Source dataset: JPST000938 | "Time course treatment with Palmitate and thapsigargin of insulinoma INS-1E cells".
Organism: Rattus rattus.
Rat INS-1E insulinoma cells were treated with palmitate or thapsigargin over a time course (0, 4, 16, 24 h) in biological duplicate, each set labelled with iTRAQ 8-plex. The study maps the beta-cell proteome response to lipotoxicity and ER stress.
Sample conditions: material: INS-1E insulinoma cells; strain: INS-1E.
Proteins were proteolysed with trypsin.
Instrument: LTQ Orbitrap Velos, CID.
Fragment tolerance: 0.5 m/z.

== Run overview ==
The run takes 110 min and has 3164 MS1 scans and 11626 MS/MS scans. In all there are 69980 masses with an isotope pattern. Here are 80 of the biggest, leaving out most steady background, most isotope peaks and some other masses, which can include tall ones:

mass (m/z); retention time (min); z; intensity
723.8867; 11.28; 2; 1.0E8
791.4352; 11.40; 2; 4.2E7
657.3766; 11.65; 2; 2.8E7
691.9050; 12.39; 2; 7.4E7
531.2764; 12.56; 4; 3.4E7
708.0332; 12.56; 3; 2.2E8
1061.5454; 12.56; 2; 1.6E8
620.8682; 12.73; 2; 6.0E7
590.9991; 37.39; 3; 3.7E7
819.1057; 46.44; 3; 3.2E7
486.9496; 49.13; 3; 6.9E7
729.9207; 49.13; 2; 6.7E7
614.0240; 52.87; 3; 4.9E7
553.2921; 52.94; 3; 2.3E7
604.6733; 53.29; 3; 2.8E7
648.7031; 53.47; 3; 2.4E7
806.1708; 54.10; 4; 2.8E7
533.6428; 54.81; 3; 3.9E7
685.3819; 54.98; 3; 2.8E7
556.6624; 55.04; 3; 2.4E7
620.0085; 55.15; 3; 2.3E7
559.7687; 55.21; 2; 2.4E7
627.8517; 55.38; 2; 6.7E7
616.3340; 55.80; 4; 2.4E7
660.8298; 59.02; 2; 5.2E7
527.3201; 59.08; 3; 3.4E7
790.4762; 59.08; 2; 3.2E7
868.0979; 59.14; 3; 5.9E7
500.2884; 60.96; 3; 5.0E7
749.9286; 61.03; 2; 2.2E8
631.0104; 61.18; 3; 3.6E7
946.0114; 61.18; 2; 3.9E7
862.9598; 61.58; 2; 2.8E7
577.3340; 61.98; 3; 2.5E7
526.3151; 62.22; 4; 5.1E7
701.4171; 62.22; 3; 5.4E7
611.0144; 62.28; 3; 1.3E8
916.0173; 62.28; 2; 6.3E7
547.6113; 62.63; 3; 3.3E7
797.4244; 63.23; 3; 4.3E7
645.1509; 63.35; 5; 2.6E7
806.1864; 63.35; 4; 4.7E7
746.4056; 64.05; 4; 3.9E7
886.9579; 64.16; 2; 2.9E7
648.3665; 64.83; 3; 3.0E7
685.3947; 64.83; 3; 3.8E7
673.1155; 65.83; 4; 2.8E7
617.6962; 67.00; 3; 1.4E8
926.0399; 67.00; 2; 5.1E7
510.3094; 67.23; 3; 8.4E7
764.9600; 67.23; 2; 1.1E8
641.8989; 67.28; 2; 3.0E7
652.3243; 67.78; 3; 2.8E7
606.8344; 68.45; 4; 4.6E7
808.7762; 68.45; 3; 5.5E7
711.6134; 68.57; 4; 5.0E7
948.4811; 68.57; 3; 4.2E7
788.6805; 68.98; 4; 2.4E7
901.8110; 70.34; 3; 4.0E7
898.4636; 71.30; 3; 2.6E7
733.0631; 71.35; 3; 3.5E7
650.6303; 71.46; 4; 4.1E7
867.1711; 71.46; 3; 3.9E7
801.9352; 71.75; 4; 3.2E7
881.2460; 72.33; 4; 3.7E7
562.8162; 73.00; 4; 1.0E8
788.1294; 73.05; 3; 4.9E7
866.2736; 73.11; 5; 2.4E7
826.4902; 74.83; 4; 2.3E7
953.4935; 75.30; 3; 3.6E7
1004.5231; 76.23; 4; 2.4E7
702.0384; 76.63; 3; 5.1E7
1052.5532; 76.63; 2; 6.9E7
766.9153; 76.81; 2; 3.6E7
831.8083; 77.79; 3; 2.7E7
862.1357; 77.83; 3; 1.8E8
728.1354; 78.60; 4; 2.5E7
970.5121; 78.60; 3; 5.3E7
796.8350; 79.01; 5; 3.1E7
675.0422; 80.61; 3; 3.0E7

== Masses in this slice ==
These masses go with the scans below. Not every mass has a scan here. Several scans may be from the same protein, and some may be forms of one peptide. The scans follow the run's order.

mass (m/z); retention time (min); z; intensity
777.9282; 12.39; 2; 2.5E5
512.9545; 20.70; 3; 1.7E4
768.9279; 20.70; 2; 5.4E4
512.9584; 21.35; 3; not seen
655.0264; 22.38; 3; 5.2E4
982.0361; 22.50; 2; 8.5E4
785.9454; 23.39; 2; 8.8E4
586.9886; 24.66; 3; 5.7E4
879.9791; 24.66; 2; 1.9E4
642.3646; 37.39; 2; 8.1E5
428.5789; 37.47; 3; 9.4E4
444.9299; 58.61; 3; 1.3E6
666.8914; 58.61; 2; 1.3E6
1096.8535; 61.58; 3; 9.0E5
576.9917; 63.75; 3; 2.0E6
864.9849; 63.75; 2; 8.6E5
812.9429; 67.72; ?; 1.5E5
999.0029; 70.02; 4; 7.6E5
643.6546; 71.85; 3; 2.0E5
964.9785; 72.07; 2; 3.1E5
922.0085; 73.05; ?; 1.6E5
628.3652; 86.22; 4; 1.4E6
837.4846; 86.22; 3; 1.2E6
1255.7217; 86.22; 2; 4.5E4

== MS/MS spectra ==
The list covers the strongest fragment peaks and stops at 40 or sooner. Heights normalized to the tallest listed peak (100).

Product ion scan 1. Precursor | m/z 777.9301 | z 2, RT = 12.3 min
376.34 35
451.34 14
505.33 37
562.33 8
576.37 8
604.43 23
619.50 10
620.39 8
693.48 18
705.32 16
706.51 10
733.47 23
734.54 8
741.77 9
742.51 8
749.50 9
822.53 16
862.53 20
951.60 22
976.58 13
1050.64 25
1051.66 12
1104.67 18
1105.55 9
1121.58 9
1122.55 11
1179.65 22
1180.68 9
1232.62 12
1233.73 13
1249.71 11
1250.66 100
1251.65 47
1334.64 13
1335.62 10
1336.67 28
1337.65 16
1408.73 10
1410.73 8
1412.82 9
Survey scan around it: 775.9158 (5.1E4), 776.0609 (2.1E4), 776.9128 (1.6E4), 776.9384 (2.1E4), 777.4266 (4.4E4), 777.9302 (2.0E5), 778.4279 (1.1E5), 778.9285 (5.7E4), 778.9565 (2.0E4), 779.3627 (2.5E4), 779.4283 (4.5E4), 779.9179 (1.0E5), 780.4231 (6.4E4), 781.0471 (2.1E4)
What each peak is: 376.34: b1, 451.34: y1, 505.33: b2, 562.33: y2-NH3, 576.37: a3, 604.43: b3, 693.48: y3, 733.47: b4, 734.54: b4 M+1, 822.53: y4, 862.53: b5, 951.60: y5, 976.58: b6, 1050.64: y6, 1051.66: y6 M+1, 1104.67: b7, 1105.55: b7 M+1, 1179.65: y7, 1180.68: y7 M+1
Top candidate: [iTRAQ8plex]-AEVEENQK[iTRAQ8plex]
Conf.: 99%
Could also be: n/a
Protein: UDP-glucose:glycoprotein glucosyltransferase 1 (Uggt1, Q9JLA3, Rattus norvegicus)

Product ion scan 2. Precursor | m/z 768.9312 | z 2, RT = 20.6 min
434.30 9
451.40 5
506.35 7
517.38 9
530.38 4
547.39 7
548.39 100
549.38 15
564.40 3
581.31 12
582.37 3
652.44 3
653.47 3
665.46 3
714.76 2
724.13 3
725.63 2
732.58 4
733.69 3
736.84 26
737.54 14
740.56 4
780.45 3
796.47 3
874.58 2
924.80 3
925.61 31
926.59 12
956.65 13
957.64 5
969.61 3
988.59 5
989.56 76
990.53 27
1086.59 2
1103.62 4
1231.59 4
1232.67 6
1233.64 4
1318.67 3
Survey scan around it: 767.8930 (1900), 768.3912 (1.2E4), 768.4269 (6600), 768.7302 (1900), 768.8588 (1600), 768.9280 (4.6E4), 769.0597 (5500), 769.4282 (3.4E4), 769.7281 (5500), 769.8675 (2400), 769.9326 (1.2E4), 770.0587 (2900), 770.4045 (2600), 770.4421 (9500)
What each peak is: 434.30: b1, 451.40: y1, 530.38: y2-H2O, 548.39: y2, 549.38: y2 M+1, 581.31: b2, 582.37: b2 M+1, 874.58: b5, 956.65: y6, 957.64: y6 M+1, 989.56: b6, 990.53: b6 M+1, 1103.62: y7
Top candidate: [iTRAQ8plex]-EM[Oxidation]PPVDPK[iTRAQ8plex]
Conf.: 98%
Could also be: n/a
Protein: RNA binding motif protein 6 (Rbm6, A0A8I6A326, Rattus norvegicus)

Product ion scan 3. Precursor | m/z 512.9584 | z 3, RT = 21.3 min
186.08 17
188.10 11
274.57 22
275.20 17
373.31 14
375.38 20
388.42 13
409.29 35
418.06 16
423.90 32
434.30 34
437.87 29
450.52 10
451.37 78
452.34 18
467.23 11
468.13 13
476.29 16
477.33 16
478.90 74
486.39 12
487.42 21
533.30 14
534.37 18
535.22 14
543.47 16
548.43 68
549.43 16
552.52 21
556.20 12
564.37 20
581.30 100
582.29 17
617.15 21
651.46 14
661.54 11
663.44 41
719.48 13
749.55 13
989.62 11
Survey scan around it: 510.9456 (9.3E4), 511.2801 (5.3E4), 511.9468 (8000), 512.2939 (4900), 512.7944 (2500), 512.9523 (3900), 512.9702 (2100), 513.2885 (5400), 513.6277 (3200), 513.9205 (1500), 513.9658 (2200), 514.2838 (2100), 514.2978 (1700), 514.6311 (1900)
The same neutral mass as scan 2, in a different charge state. The peaks in common include scan 2's b1, b2, b6, y1 and y2.
What each peak is: 388.42: b4++, 434.30: b1, 437.87: b5++, 451.37: y1, 452.34: y1 M+1, 478.90: y6++, 486.39: b6-H2O++, 548.43: y2, 549.43: y2 M+1, 552.52: y7++, 581.30: b2, 582.29: b2 M+1, 663.44: y3, 989.62: b6
Top candidate: [iTRAQ8plex]-EM[Oxidation]PPVDPK[iTRAQ8plex]
Conf.: 90%
Could also be: n/a
Protein: RNA binding motif protein 6 (Rbm6, A0A8I6A326, Rattus norvegicus)

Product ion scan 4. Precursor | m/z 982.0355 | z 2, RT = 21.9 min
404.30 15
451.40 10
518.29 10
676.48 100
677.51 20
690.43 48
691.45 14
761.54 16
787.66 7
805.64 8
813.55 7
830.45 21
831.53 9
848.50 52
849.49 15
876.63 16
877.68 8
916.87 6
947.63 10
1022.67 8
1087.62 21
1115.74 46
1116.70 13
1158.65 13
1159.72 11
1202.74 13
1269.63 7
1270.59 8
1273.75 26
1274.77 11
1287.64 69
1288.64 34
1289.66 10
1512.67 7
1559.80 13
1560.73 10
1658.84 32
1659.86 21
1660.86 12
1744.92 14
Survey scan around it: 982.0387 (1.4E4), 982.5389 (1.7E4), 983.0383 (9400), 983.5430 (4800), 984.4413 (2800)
What each peak is: 404.30: b1, 451.40: y1, 518.29: b2, 676.48: y4, 677.51: y4 M+1, 690.43: b4, 691.45: b4 M+1, 761.54: b5, 787.66: y5-H2O, 805.64: y5, 830.45: b6-H2O, 848.50: b6, 849.49: b6 M+1, 876.63: y6, 877.68: y6 M+1, 947.63: y7, 1087.62: b9, 1115.74: y9, 1116.70: y9 M+1, 1158.65: b10, 1159.72: b10 M+1, 1202.74: y10, 1269.63: b11-H2O, 1270.59: b11-NH3, 1273.75: y11, 1274.77: y11 M+1, 1287.64: b11, 1288.64: b11 M+1, 1512.67: b14, 1559.80: y14, 1560.73: y14 M+1
Top candidate: [iTRAQ8plex]-VNGDASPAAAEPGAK[iTRAQ8plex]
Conf.: 99%
Could also be: n/a
Protein: Myristoylated alanine-rich C-kinase substrate (Marcks, P30009, Rattus norvegicus)

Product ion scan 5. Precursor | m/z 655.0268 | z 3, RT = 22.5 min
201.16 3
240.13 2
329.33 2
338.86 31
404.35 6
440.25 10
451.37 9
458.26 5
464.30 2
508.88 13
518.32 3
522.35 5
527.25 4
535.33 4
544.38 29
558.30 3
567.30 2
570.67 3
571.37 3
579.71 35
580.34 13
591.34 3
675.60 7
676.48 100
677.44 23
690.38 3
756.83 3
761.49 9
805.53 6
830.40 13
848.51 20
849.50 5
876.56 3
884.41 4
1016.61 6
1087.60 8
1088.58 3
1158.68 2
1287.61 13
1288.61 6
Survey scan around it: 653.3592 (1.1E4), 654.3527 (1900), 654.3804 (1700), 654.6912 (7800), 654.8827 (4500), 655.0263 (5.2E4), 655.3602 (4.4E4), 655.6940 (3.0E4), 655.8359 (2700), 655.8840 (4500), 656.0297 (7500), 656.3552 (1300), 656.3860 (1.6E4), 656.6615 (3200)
Same neutral mass as scan 4, in a different charge state. The peaks in common include that scan's b6, b9, b10, b11, y1, y4, y5 and y6.
What each peak is: 338.86: y4++, 404.35: b1, 451.37: y1, 464.30: b7-H2O++, 508.88: b8++, 518.32: b2, 522.35: y2, 535.33: b9-H2O++, 544.38: b9++, 579.71: b10++, 676.48: y4, 677.44: y4 M+1, 690.38: b4, 761.49: b5, 805.53: y5, 830.40: b6-H2O, 848.51: b6, 849.50: b6 M+1, 876.56: y6, 1016.61: b8, 1087.60: b9, 1088.58: b9 M+1, 1158.68: b10, 1287.61: b11, 1288.61: b11 M+1
Top candidate: [iTRAQ8plex]-VNGDASPAAAEPGAK[iTRAQ8plex]
Conf.: 99%
Could also be: n/a
Protein: Myristoylated alanine-rich C-kinase substrate (Marcks, P30009, Rattus norvegicus)

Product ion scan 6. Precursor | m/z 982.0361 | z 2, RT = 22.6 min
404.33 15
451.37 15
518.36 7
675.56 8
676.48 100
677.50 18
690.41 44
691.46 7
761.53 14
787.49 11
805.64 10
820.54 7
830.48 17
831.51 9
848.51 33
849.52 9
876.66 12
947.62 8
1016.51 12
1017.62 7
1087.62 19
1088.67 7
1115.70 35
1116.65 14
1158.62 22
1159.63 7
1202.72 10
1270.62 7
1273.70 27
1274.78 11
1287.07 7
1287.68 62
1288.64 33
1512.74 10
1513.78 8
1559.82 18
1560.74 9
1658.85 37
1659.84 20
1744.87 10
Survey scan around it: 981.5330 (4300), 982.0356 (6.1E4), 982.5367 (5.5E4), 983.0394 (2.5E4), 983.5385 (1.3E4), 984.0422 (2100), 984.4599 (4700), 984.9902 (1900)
The same neutral mass as scan 5, at another charge and at about the same time. The peaks in common include that scan's b8, b9, b10, b11, y1, y4, y5 and y6.
What each peak is: 404.33: b1, 451.37: y1, 518.36: b2, 676.48: y4, 677.50: y4 M+1, 690.41: b4, 691.46: b4 M+1, 761.53: b5, 787.49: y5-H2O, 805.64: y5, 820.54: a6, 830.48: b6-H2O, 848.51: b6, 849.52: b6 M+1, 876.66: y6, 947.62: y7, 1016.51: b8, 1017.62: b8 M+1, 1087.62: b9, 1088.67: b9 M+1, 1115.70: y9, 1116.65: y9 M+1, 1158.62: b10, 1159.63: b10 M+1, 1202.72: y10, 1270.62: b11-NH3, 1273.70: y11, 1274.78: y11 M+1, 1287.68: b11, 1288.64: b11 M+1, 1512.74: b14, 1513.78: b14 M+1, 1559.82: y14, 1560.74: y14 M+1
Top candidate: [iTRAQ8plex]-VNGDASPAAAEPGAK[iTRAQ8plex]
Conf.: 99%
Could also be: n/a
Protein: Myristoylated alanine-rich C-kinase substrate (Marcks, P30009, Rattus norvegicus)

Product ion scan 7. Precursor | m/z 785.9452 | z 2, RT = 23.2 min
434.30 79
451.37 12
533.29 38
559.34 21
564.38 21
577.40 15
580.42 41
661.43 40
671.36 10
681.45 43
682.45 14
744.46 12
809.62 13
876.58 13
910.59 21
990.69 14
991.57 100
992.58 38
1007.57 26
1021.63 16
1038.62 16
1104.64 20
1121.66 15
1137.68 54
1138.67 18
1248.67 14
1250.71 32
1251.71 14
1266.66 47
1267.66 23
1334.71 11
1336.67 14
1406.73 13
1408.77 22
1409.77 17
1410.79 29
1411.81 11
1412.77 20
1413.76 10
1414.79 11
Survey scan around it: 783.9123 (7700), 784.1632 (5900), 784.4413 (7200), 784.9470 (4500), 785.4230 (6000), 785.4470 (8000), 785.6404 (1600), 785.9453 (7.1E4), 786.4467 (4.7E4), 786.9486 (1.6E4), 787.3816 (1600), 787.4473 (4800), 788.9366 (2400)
What each peak is: no assignments
Top candidate: no confident match

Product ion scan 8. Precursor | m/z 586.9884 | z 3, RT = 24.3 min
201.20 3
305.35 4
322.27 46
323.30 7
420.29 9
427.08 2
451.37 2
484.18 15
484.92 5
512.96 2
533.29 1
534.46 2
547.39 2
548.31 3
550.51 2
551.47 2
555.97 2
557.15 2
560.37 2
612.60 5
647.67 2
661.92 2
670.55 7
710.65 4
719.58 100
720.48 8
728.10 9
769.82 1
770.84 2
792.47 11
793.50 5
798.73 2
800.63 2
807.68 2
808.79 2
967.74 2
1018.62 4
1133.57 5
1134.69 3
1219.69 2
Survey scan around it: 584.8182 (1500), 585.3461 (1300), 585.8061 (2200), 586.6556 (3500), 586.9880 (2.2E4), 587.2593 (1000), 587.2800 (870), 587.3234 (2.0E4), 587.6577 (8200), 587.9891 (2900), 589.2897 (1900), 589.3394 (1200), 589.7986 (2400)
What each peak is: 305.35: y2-NH3, 322.27: y2, 420.29: b1, 484.18: b3++, 548.31: b5++, 612.60: b6++, 670.55: y9++, 710.65: b8-H2O++, 719.58: b8++, 792.47: y7, 793.50: y7 M+1
Top candidate: [iTRAQ8plex]-DK[iTRAQ8plex]DGAQVDFR
Conf.: 99%
Could also be: n/a
Protein: RNA binding motif protein 6 (Rbm6, A0A8I6A326, Rattus norvegicus)

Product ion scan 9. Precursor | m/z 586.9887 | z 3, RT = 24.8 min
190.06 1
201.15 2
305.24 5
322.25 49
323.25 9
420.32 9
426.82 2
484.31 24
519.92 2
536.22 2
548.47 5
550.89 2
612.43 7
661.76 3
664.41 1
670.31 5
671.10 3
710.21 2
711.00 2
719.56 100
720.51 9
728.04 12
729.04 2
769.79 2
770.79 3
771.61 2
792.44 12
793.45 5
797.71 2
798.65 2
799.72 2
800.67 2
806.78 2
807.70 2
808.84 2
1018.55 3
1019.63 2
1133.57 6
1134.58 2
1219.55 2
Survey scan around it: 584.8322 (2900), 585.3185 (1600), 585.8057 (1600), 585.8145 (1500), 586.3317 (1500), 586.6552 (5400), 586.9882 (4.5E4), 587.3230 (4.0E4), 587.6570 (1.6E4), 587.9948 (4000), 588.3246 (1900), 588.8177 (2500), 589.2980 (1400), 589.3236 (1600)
The same precursor as scan 8 and at about the same time. The peaks in common include scan 8's b1, b3++, b5++, b6++, b8++, y2, y7 and y9++.
What each peak is: 305.24: y2-NH3, 322.25: y2, 420.32: b1, 484.31: b3++, 536.22: y4, 548.47: b5++, 612.43: b6++, 664.41: y5, 670.31: y9++, 719.56: b8++, 792.44: y7, 793.45: y7 M+1
Top candidate: [iTRAQ8plex]-DK[iTRAQ8plex]DGAQVDFR
Conf.: 99%
Could also be: n/a
Protein: RNA binding motif protein 6 (Rbm6, A0A8I6A326, Rattus norvegicus)

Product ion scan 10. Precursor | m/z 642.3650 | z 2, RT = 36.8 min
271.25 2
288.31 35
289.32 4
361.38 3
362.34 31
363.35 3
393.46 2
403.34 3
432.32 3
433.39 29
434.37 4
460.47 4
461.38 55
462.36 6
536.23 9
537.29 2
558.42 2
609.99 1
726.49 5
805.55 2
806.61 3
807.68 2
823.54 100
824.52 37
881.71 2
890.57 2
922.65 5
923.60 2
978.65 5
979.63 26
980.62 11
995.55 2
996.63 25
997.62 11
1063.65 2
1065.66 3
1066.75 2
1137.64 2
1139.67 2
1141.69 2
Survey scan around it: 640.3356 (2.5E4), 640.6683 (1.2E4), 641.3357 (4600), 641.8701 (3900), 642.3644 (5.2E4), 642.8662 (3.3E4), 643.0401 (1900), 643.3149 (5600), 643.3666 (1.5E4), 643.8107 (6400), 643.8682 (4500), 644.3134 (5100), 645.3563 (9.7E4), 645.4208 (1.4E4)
What each peak is: 271.25: y2-NH3, 288.31: y2, 362.34: b1, 363.35: b1 M+1, 403.34: y3, 433.39: a2, 461.38: b2, 462.36: b2 M+1, 558.42: b3, 726.49: y6, 805.55: y7-H2O, 806.61: y7-NH3, 807.68: y7-NH3 M+1, 823.54: y7, 824.52: y7 M+1, 922.65: y8, 923.60: y8 M+1, 978.65: b7-H2O, 979.63: b7-NH3, 980.62: b7-NH3 M+1, 996.63: b7, 997.62: b7 M+1
Top candidate: [iTRAQ8plex]-GVPPPEDLR
Conf.: 99%
Could also be: n/a
Protein: Pleckstrin homology domain containing A6 (Plekha6, A0A8I6AI30, Rattus norvegicus)

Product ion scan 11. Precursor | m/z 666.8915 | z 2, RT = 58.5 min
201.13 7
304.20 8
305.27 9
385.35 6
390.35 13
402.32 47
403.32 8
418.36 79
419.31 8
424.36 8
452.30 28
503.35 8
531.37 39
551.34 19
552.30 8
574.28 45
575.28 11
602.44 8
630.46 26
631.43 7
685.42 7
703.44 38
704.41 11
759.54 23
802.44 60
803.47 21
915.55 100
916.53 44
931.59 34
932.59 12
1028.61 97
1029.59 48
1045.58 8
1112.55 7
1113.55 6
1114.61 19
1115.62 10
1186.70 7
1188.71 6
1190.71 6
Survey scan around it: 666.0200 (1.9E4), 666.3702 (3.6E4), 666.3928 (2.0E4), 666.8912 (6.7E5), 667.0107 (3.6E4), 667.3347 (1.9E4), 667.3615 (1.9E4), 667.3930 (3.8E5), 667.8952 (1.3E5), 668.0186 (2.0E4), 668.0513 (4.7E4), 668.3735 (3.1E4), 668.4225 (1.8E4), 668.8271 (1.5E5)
What each peak is: 385.35: y3-NH3, 390.35: a1, 402.32: y3, 403.32: y3 M+1, 418.36: b1, 419.31: b1 M+1, 503.35: a2, 531.37: b2, 574.28: y5, 575.28: y5 M+1, 602.44: a3, 630.46: b3, 631.43: b3 M+1, 685.42: y6-H2O, 703.44: y6, 704.41: y6 M+1, 759.54: b4, 802.44: y7, 803.47: y7 M+1, 915.55: y8, 916.53: y8 M+1, 931.59: b6, 932.59: b6 M+1, 1028.61: b7-NH3, 1029.59: b7-NH3 M+1, 1045.58: b7
Top candidate: [iTRAQ8plex]-LLVEGDNLR
Conf.: 99%
Could also be: n/a
Protein: DNA-directed RNA polymerase subunit (Polr3a, A0ABK0KWI8, Rattus norvegicus)

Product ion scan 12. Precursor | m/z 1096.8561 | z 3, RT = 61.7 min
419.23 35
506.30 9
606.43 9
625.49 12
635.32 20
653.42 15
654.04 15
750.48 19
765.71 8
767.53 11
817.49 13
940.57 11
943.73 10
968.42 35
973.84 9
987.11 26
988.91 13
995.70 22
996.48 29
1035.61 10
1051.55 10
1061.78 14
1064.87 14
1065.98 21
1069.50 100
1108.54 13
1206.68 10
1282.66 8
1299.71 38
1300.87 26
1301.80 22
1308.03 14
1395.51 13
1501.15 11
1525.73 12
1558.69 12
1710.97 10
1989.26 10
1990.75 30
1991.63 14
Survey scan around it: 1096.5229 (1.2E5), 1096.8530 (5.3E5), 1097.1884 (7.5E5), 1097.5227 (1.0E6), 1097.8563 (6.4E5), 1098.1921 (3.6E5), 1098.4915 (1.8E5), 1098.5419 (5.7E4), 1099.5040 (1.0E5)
What each peak is: 995.70: y17++, 1282.66: b12-NH3, 1299.71: b12, 1300.87: b12 M+1
Top candidate: [iTRAQ8plex]-QAQVATGGGPGAPPGSQPDYSAAW[Dioxidation]AEYYR
Conf.: 30%
Could also be: n/a
Protein: Far upstream element-binding protein 2 (Khsrp, Q99PF5, Rattus norvegicus), if the peptide is right

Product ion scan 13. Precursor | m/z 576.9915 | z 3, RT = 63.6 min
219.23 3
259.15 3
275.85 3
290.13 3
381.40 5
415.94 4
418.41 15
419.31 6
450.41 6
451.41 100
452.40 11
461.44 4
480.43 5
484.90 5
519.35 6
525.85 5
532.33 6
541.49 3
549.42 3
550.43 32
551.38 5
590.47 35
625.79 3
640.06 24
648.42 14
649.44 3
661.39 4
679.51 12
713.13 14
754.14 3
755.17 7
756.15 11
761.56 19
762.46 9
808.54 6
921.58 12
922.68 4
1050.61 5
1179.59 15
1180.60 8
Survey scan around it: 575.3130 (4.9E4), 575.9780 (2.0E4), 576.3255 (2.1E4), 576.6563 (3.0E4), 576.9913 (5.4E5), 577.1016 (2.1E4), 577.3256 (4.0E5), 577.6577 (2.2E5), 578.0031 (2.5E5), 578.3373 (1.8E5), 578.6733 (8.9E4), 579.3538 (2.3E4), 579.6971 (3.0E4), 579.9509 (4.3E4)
What each peak is: 275.85: y2++, 381.40: b4++, 418.41: b1, 451.41: y1, 452.40: y1 M+1, 461.44: b5++, 484.90: y5++, 519.35: b2, 525.85: b6++, 541.49: y6++, 550.43: y2, 551.38: y2 M+1, 590.47: b7++, 640.06: b8++, 648.42: b3, 649.44: b3 M+1, 661.39: y3-H2O, 679.51: y3, 761.56: b4, 762.46: b4 M+1, 808.54: y4, 921.58: b5, 922.68: b5 M+1, 1050.61: b6, 1179.59: b7, 1180.60: b7 M+1
Top candidate: [iTRAQ8plex]-LTELC[Carbamidomethyl]EEVK[iTRAQ8plex]
Conf.: 99%
Could also be: n/a
Protein: Family with sequence similarity 135, member A (Fam135a, A0A8I5ZQV8, Rattus norvegicus)

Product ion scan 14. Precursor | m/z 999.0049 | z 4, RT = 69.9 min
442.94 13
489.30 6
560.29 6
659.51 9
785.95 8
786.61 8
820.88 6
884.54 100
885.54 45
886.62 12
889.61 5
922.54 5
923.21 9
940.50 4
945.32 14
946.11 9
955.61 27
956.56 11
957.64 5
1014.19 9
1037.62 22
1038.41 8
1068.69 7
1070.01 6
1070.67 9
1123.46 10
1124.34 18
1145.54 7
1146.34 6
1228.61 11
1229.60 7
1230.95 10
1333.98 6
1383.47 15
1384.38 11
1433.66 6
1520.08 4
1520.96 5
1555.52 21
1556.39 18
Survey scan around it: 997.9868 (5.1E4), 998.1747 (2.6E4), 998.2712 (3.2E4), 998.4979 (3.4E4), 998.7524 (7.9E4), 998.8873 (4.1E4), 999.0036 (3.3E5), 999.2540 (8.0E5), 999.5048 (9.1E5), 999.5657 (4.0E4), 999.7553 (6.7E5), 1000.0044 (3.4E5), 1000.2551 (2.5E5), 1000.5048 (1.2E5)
What each peak is: 442.94: y8++, 489.30: y4, 560.29: y5, 659.51: b3 or y6, 785.95: b9++, 884.54: y8, 885.54: y8 M+1, 923.21: y17-H2O++, 955.61: y9, 956.56: y9 M+1, 1068.69: y10, 1228.61: y11, 1229.60: y11 M+1, 1333.98: b19++, 1383.47: b20++, 1520.08: b22++, 1555.52: b23++
Top candidate: [iTRAQ8plex]-ILQSTAGK[iTRAQ8plex]YC[Carbamidomethyl]VGDEVSM[Dioxidation]ADVC[Carbamidomethyl]LAPQVANAER
Conf.: 35%
Could also be: n/a
Protein: Maleylacetoacetate isomerase (Gstz1, P57113, Rattus norvegicus), if the peptide is right

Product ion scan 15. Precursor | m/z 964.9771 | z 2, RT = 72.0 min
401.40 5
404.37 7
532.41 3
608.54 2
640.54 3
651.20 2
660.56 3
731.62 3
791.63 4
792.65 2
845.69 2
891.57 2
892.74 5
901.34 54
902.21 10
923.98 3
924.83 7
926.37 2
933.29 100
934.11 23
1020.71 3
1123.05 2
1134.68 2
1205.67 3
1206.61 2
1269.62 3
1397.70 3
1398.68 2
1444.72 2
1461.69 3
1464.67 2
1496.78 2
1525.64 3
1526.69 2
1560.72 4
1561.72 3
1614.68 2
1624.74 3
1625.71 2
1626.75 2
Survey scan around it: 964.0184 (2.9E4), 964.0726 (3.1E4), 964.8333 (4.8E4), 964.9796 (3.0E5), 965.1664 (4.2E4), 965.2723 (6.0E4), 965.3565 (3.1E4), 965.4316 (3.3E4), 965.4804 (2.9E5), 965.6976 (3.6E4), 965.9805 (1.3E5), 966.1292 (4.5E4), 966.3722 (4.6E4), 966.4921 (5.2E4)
What each peak is: 401.40: y3, 404.37: b1, 532.41: b2, 660.56: b3, 731.62: b4, 1269.62: y10, 1397.70: y11, 1398.68: y11 M+1, 1525.64: y12, 1526.69: y12 M+1, 1624.74: b11-NH3, 1625.71: b11-NH3 M+1
Top candidate: [iTRAQ8plex]-VQQAC[Carbamidomethyl]EM[Oxidation]VM[Oxidation]DILR
Conf.: 90%
Could also be: n/a
Protein: Far upstream element-binding protein 2 (Khsrp, Q99PF5, Rattus norvegicus)

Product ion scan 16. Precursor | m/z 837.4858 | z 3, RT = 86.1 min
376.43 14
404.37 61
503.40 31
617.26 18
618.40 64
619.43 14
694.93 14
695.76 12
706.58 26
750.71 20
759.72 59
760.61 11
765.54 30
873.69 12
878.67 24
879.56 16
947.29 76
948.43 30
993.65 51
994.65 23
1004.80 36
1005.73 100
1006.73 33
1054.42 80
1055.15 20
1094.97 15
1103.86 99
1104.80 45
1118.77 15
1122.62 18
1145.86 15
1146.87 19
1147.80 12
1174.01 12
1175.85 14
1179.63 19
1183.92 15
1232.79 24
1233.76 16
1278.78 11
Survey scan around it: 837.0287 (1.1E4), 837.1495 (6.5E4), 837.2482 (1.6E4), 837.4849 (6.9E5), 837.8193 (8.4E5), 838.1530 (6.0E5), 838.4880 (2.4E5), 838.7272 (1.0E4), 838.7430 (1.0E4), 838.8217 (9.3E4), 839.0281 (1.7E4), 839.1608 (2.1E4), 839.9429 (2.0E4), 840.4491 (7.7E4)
What each peak is: 376.43: a1, 404.37: b1, 503.40: b2, 617.26: y8++, 618.40: b3, 619.43: b3 M+1, 694.93: y10++, 706.58: y3, 750.71: y11-H2O++, 759.72: y11++, 765.54: b4, 873.69: y13++, 878.67: b5, 879.56: b5 M+1, 947.29: y14++, 993.65: b6, 994.65: b6 M+1, 1004.80: y15++, 1005.73: y6, 1006.73: y6 M+1, 1054.42: y16++, 1118.77: y7, 1122.62: b7, 1179.63: b8, 1232.79: y8, 1233.76: y8 M+1, 1278.78: b9
Top candidate: [iTRAQ8plex]-VVDFIDEGVNIGLEVK[iTRAQ8plex]R
Conf.: 99%
Could also be: n/a
Protein: Serine hydroxymethyltransferase (Shmt2, A6HQW0, Rattus norvegicus)

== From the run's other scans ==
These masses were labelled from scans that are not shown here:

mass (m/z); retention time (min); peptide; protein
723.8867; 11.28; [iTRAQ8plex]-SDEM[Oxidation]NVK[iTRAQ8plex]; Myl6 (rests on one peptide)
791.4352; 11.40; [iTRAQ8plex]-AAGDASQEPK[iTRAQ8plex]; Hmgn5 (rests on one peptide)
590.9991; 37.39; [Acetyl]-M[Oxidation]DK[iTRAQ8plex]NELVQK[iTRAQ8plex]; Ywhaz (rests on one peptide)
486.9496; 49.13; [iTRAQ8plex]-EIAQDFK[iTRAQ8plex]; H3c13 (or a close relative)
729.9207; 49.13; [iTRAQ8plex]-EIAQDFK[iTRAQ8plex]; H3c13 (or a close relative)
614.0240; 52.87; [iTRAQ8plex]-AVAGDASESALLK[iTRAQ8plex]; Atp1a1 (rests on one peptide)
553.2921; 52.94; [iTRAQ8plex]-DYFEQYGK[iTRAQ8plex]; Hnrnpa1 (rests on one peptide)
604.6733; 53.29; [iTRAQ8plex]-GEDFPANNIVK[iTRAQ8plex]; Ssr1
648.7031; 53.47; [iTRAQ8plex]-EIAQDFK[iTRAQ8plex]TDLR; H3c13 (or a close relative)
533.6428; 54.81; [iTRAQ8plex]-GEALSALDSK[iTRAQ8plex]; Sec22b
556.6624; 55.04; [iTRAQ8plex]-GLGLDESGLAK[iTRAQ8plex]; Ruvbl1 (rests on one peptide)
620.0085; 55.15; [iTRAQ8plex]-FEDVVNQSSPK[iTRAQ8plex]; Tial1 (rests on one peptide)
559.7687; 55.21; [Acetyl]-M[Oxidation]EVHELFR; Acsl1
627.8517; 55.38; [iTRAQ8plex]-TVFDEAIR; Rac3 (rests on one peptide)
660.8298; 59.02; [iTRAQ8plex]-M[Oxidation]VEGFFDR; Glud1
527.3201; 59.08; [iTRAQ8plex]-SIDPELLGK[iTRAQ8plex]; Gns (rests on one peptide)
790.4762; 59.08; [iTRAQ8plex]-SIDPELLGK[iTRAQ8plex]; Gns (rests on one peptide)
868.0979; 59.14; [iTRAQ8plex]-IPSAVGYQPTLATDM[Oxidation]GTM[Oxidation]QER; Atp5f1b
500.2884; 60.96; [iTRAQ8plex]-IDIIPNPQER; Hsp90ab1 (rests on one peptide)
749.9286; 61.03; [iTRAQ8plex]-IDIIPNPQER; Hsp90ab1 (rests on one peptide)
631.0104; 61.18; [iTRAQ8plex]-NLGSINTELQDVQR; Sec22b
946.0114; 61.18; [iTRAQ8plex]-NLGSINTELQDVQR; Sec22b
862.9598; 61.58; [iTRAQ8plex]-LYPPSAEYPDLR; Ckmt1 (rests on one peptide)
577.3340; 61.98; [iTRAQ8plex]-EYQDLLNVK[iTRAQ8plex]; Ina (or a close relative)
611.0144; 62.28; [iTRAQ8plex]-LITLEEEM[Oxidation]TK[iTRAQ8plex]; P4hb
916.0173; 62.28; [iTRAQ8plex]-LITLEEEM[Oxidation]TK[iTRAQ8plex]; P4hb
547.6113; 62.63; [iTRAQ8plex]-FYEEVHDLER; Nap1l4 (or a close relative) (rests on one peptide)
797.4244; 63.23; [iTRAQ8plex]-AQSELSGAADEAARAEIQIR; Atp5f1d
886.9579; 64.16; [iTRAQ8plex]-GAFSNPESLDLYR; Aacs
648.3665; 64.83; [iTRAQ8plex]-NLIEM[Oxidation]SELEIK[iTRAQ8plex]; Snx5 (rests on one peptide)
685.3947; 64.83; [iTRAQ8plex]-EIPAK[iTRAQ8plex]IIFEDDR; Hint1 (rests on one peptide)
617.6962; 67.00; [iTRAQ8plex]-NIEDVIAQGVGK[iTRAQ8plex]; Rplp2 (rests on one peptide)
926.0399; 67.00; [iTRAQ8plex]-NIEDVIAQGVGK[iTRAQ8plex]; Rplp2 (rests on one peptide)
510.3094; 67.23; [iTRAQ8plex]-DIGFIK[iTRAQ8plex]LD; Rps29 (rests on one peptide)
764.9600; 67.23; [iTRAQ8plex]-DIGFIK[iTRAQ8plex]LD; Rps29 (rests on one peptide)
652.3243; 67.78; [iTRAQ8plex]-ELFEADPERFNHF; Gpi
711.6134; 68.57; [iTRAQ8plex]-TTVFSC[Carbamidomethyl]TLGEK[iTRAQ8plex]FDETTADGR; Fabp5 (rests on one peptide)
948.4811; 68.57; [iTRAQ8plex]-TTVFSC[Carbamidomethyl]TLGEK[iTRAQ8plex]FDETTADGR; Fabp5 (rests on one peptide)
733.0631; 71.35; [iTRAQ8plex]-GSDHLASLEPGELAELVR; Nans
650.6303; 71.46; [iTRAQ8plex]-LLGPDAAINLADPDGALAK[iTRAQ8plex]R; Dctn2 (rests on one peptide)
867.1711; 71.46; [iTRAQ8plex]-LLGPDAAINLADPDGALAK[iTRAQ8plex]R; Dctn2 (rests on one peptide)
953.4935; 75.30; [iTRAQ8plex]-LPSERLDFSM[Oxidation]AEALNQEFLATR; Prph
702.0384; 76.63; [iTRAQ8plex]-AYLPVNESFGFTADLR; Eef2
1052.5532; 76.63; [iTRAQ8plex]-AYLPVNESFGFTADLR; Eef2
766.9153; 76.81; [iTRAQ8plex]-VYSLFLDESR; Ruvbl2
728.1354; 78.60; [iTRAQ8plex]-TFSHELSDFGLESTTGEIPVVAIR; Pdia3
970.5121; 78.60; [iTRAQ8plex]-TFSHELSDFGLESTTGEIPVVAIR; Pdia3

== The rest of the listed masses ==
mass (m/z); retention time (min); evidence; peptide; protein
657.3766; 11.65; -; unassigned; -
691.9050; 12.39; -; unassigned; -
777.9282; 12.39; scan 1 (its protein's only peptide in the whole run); [iTRAQ8plex]-AEVEENQK[iTRAQ8plex]; Uggt1 (rests on one peptide)
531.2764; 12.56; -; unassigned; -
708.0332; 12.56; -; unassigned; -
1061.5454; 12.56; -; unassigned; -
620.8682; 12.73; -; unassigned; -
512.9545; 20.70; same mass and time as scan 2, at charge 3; [iTRAQ8plex]-EM[Oxidation]PPVDPK[iTRAQ8plex]; Rbm6
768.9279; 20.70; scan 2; [iTRAQ8plex]-EM[Oxidation]PPVDPK[iTRAQ8plex]; Rbm6
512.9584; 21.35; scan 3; [iTRAQ8plex]-EM[Oxidation]PPVDPK[iTRAQ8plex]; Rbm6
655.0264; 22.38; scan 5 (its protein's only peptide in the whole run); [iTRAQ8plex]-VNGDASPAAAEPGAK[iTRAQ8plex]; Marcks (rests on one peptide)
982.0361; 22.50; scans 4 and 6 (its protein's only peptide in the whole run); [iTRAQ8plex]-VNGDASPAAAEPGAK[iTRAQ8plex]; Marcks (rests on one peptide)
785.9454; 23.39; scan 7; unassigned; -
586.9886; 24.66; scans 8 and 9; [iTRAQ8plex]-DK[iTRAQ8plex]DGAQVDFR; Rbm6
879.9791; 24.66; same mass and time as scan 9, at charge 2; [iTRAQ8plex]-DK[iTRAQ8plex]DGAQVDFR; Rbm6
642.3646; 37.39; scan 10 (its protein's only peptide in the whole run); [iTRAQ8plex]-GVPPPEDLR; Plekha6 (rests on one peptide)
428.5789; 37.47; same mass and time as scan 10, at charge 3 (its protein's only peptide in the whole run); [iTRAQ8plex]-GVPPPEDLR; Plekha6 (rests on one peptide)
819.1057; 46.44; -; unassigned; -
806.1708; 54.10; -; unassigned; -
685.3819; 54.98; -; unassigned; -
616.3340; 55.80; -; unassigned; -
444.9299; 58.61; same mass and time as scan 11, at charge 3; [iTRAQ8plex]-LLVEGDNLR; Polr3a
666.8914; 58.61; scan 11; [iTRAQ8plex]-LLVEGDNLR; Polr3a
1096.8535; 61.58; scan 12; [iTRAQ8plex]-QAQVATGGGPGAPPGSQPDYSAAW[Dioxidation]AEYYR (only a guess); Khsrp, if the peptide is right
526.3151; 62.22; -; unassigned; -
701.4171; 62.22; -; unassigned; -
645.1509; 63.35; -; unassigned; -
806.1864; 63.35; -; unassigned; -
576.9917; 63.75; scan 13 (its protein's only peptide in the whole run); [iTRAQ8plex]-LTELC[Carbamidomethyl]EEVK[iTRAQ8plex]; Fam135a (rests on one peptide)
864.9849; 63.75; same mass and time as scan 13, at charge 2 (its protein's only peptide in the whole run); [iTRAQ8plex]-LTELC[Carbamidomethyl]EEVK[iTRAQ8plex]; Fam135a (rests on one peptide)
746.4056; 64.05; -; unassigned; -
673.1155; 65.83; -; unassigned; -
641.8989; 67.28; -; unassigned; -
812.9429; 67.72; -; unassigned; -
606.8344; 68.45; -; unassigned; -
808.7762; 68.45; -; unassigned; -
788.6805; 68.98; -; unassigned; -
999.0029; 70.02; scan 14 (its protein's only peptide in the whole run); [iTRAQ8plex]-ILQSTAGK[iTRAQ8plex]YC[Carbamidomethyl]VGDEVSM[Dioxidation]ADVC[Carbamidomethyl]LAPQVANAER (only a guess); Gstz1, if the peptide is right (rests on one peptide)
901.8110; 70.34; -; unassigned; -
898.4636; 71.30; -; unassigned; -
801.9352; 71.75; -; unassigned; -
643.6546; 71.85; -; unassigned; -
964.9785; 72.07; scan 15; [iTRAQ8plex]-VQQAC[Carbamidomethyl]EM[Oxidation]VM[Oxidation]DILR; Khsrp
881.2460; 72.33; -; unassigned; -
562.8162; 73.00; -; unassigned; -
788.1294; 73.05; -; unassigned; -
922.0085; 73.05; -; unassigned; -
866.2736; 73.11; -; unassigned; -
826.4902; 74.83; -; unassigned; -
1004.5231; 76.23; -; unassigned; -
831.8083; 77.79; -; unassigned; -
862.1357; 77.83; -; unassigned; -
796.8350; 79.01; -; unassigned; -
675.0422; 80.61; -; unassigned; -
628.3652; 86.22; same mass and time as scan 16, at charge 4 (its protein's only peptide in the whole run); [iTRAQ8plex]-VVDFIDEGVNIGLEVK[iTRAQ8plex]R; Shmt2 (rests on one peptide)
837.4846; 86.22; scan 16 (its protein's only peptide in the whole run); [iTRAQ8plex]-VVDFIDEGVNIGLEVK[iTRAQ8plex]R; Shmt2 (rests on one peptide)
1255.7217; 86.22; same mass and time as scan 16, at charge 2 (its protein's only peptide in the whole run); [iTRAQ8plex]-VVDFIDEGVNIGLEVK[iTRAQ8plex]R; Shmt2 (rests on one peptide)

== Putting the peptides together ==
- Scans 2, 3, 8 and 9: 2 peptides of RNA binding motif protein 6 (Rbm6, A0A8I6A326, Rattus norvegicus). These scans cover residues 228-237 and 285-292 of its 1120 residues.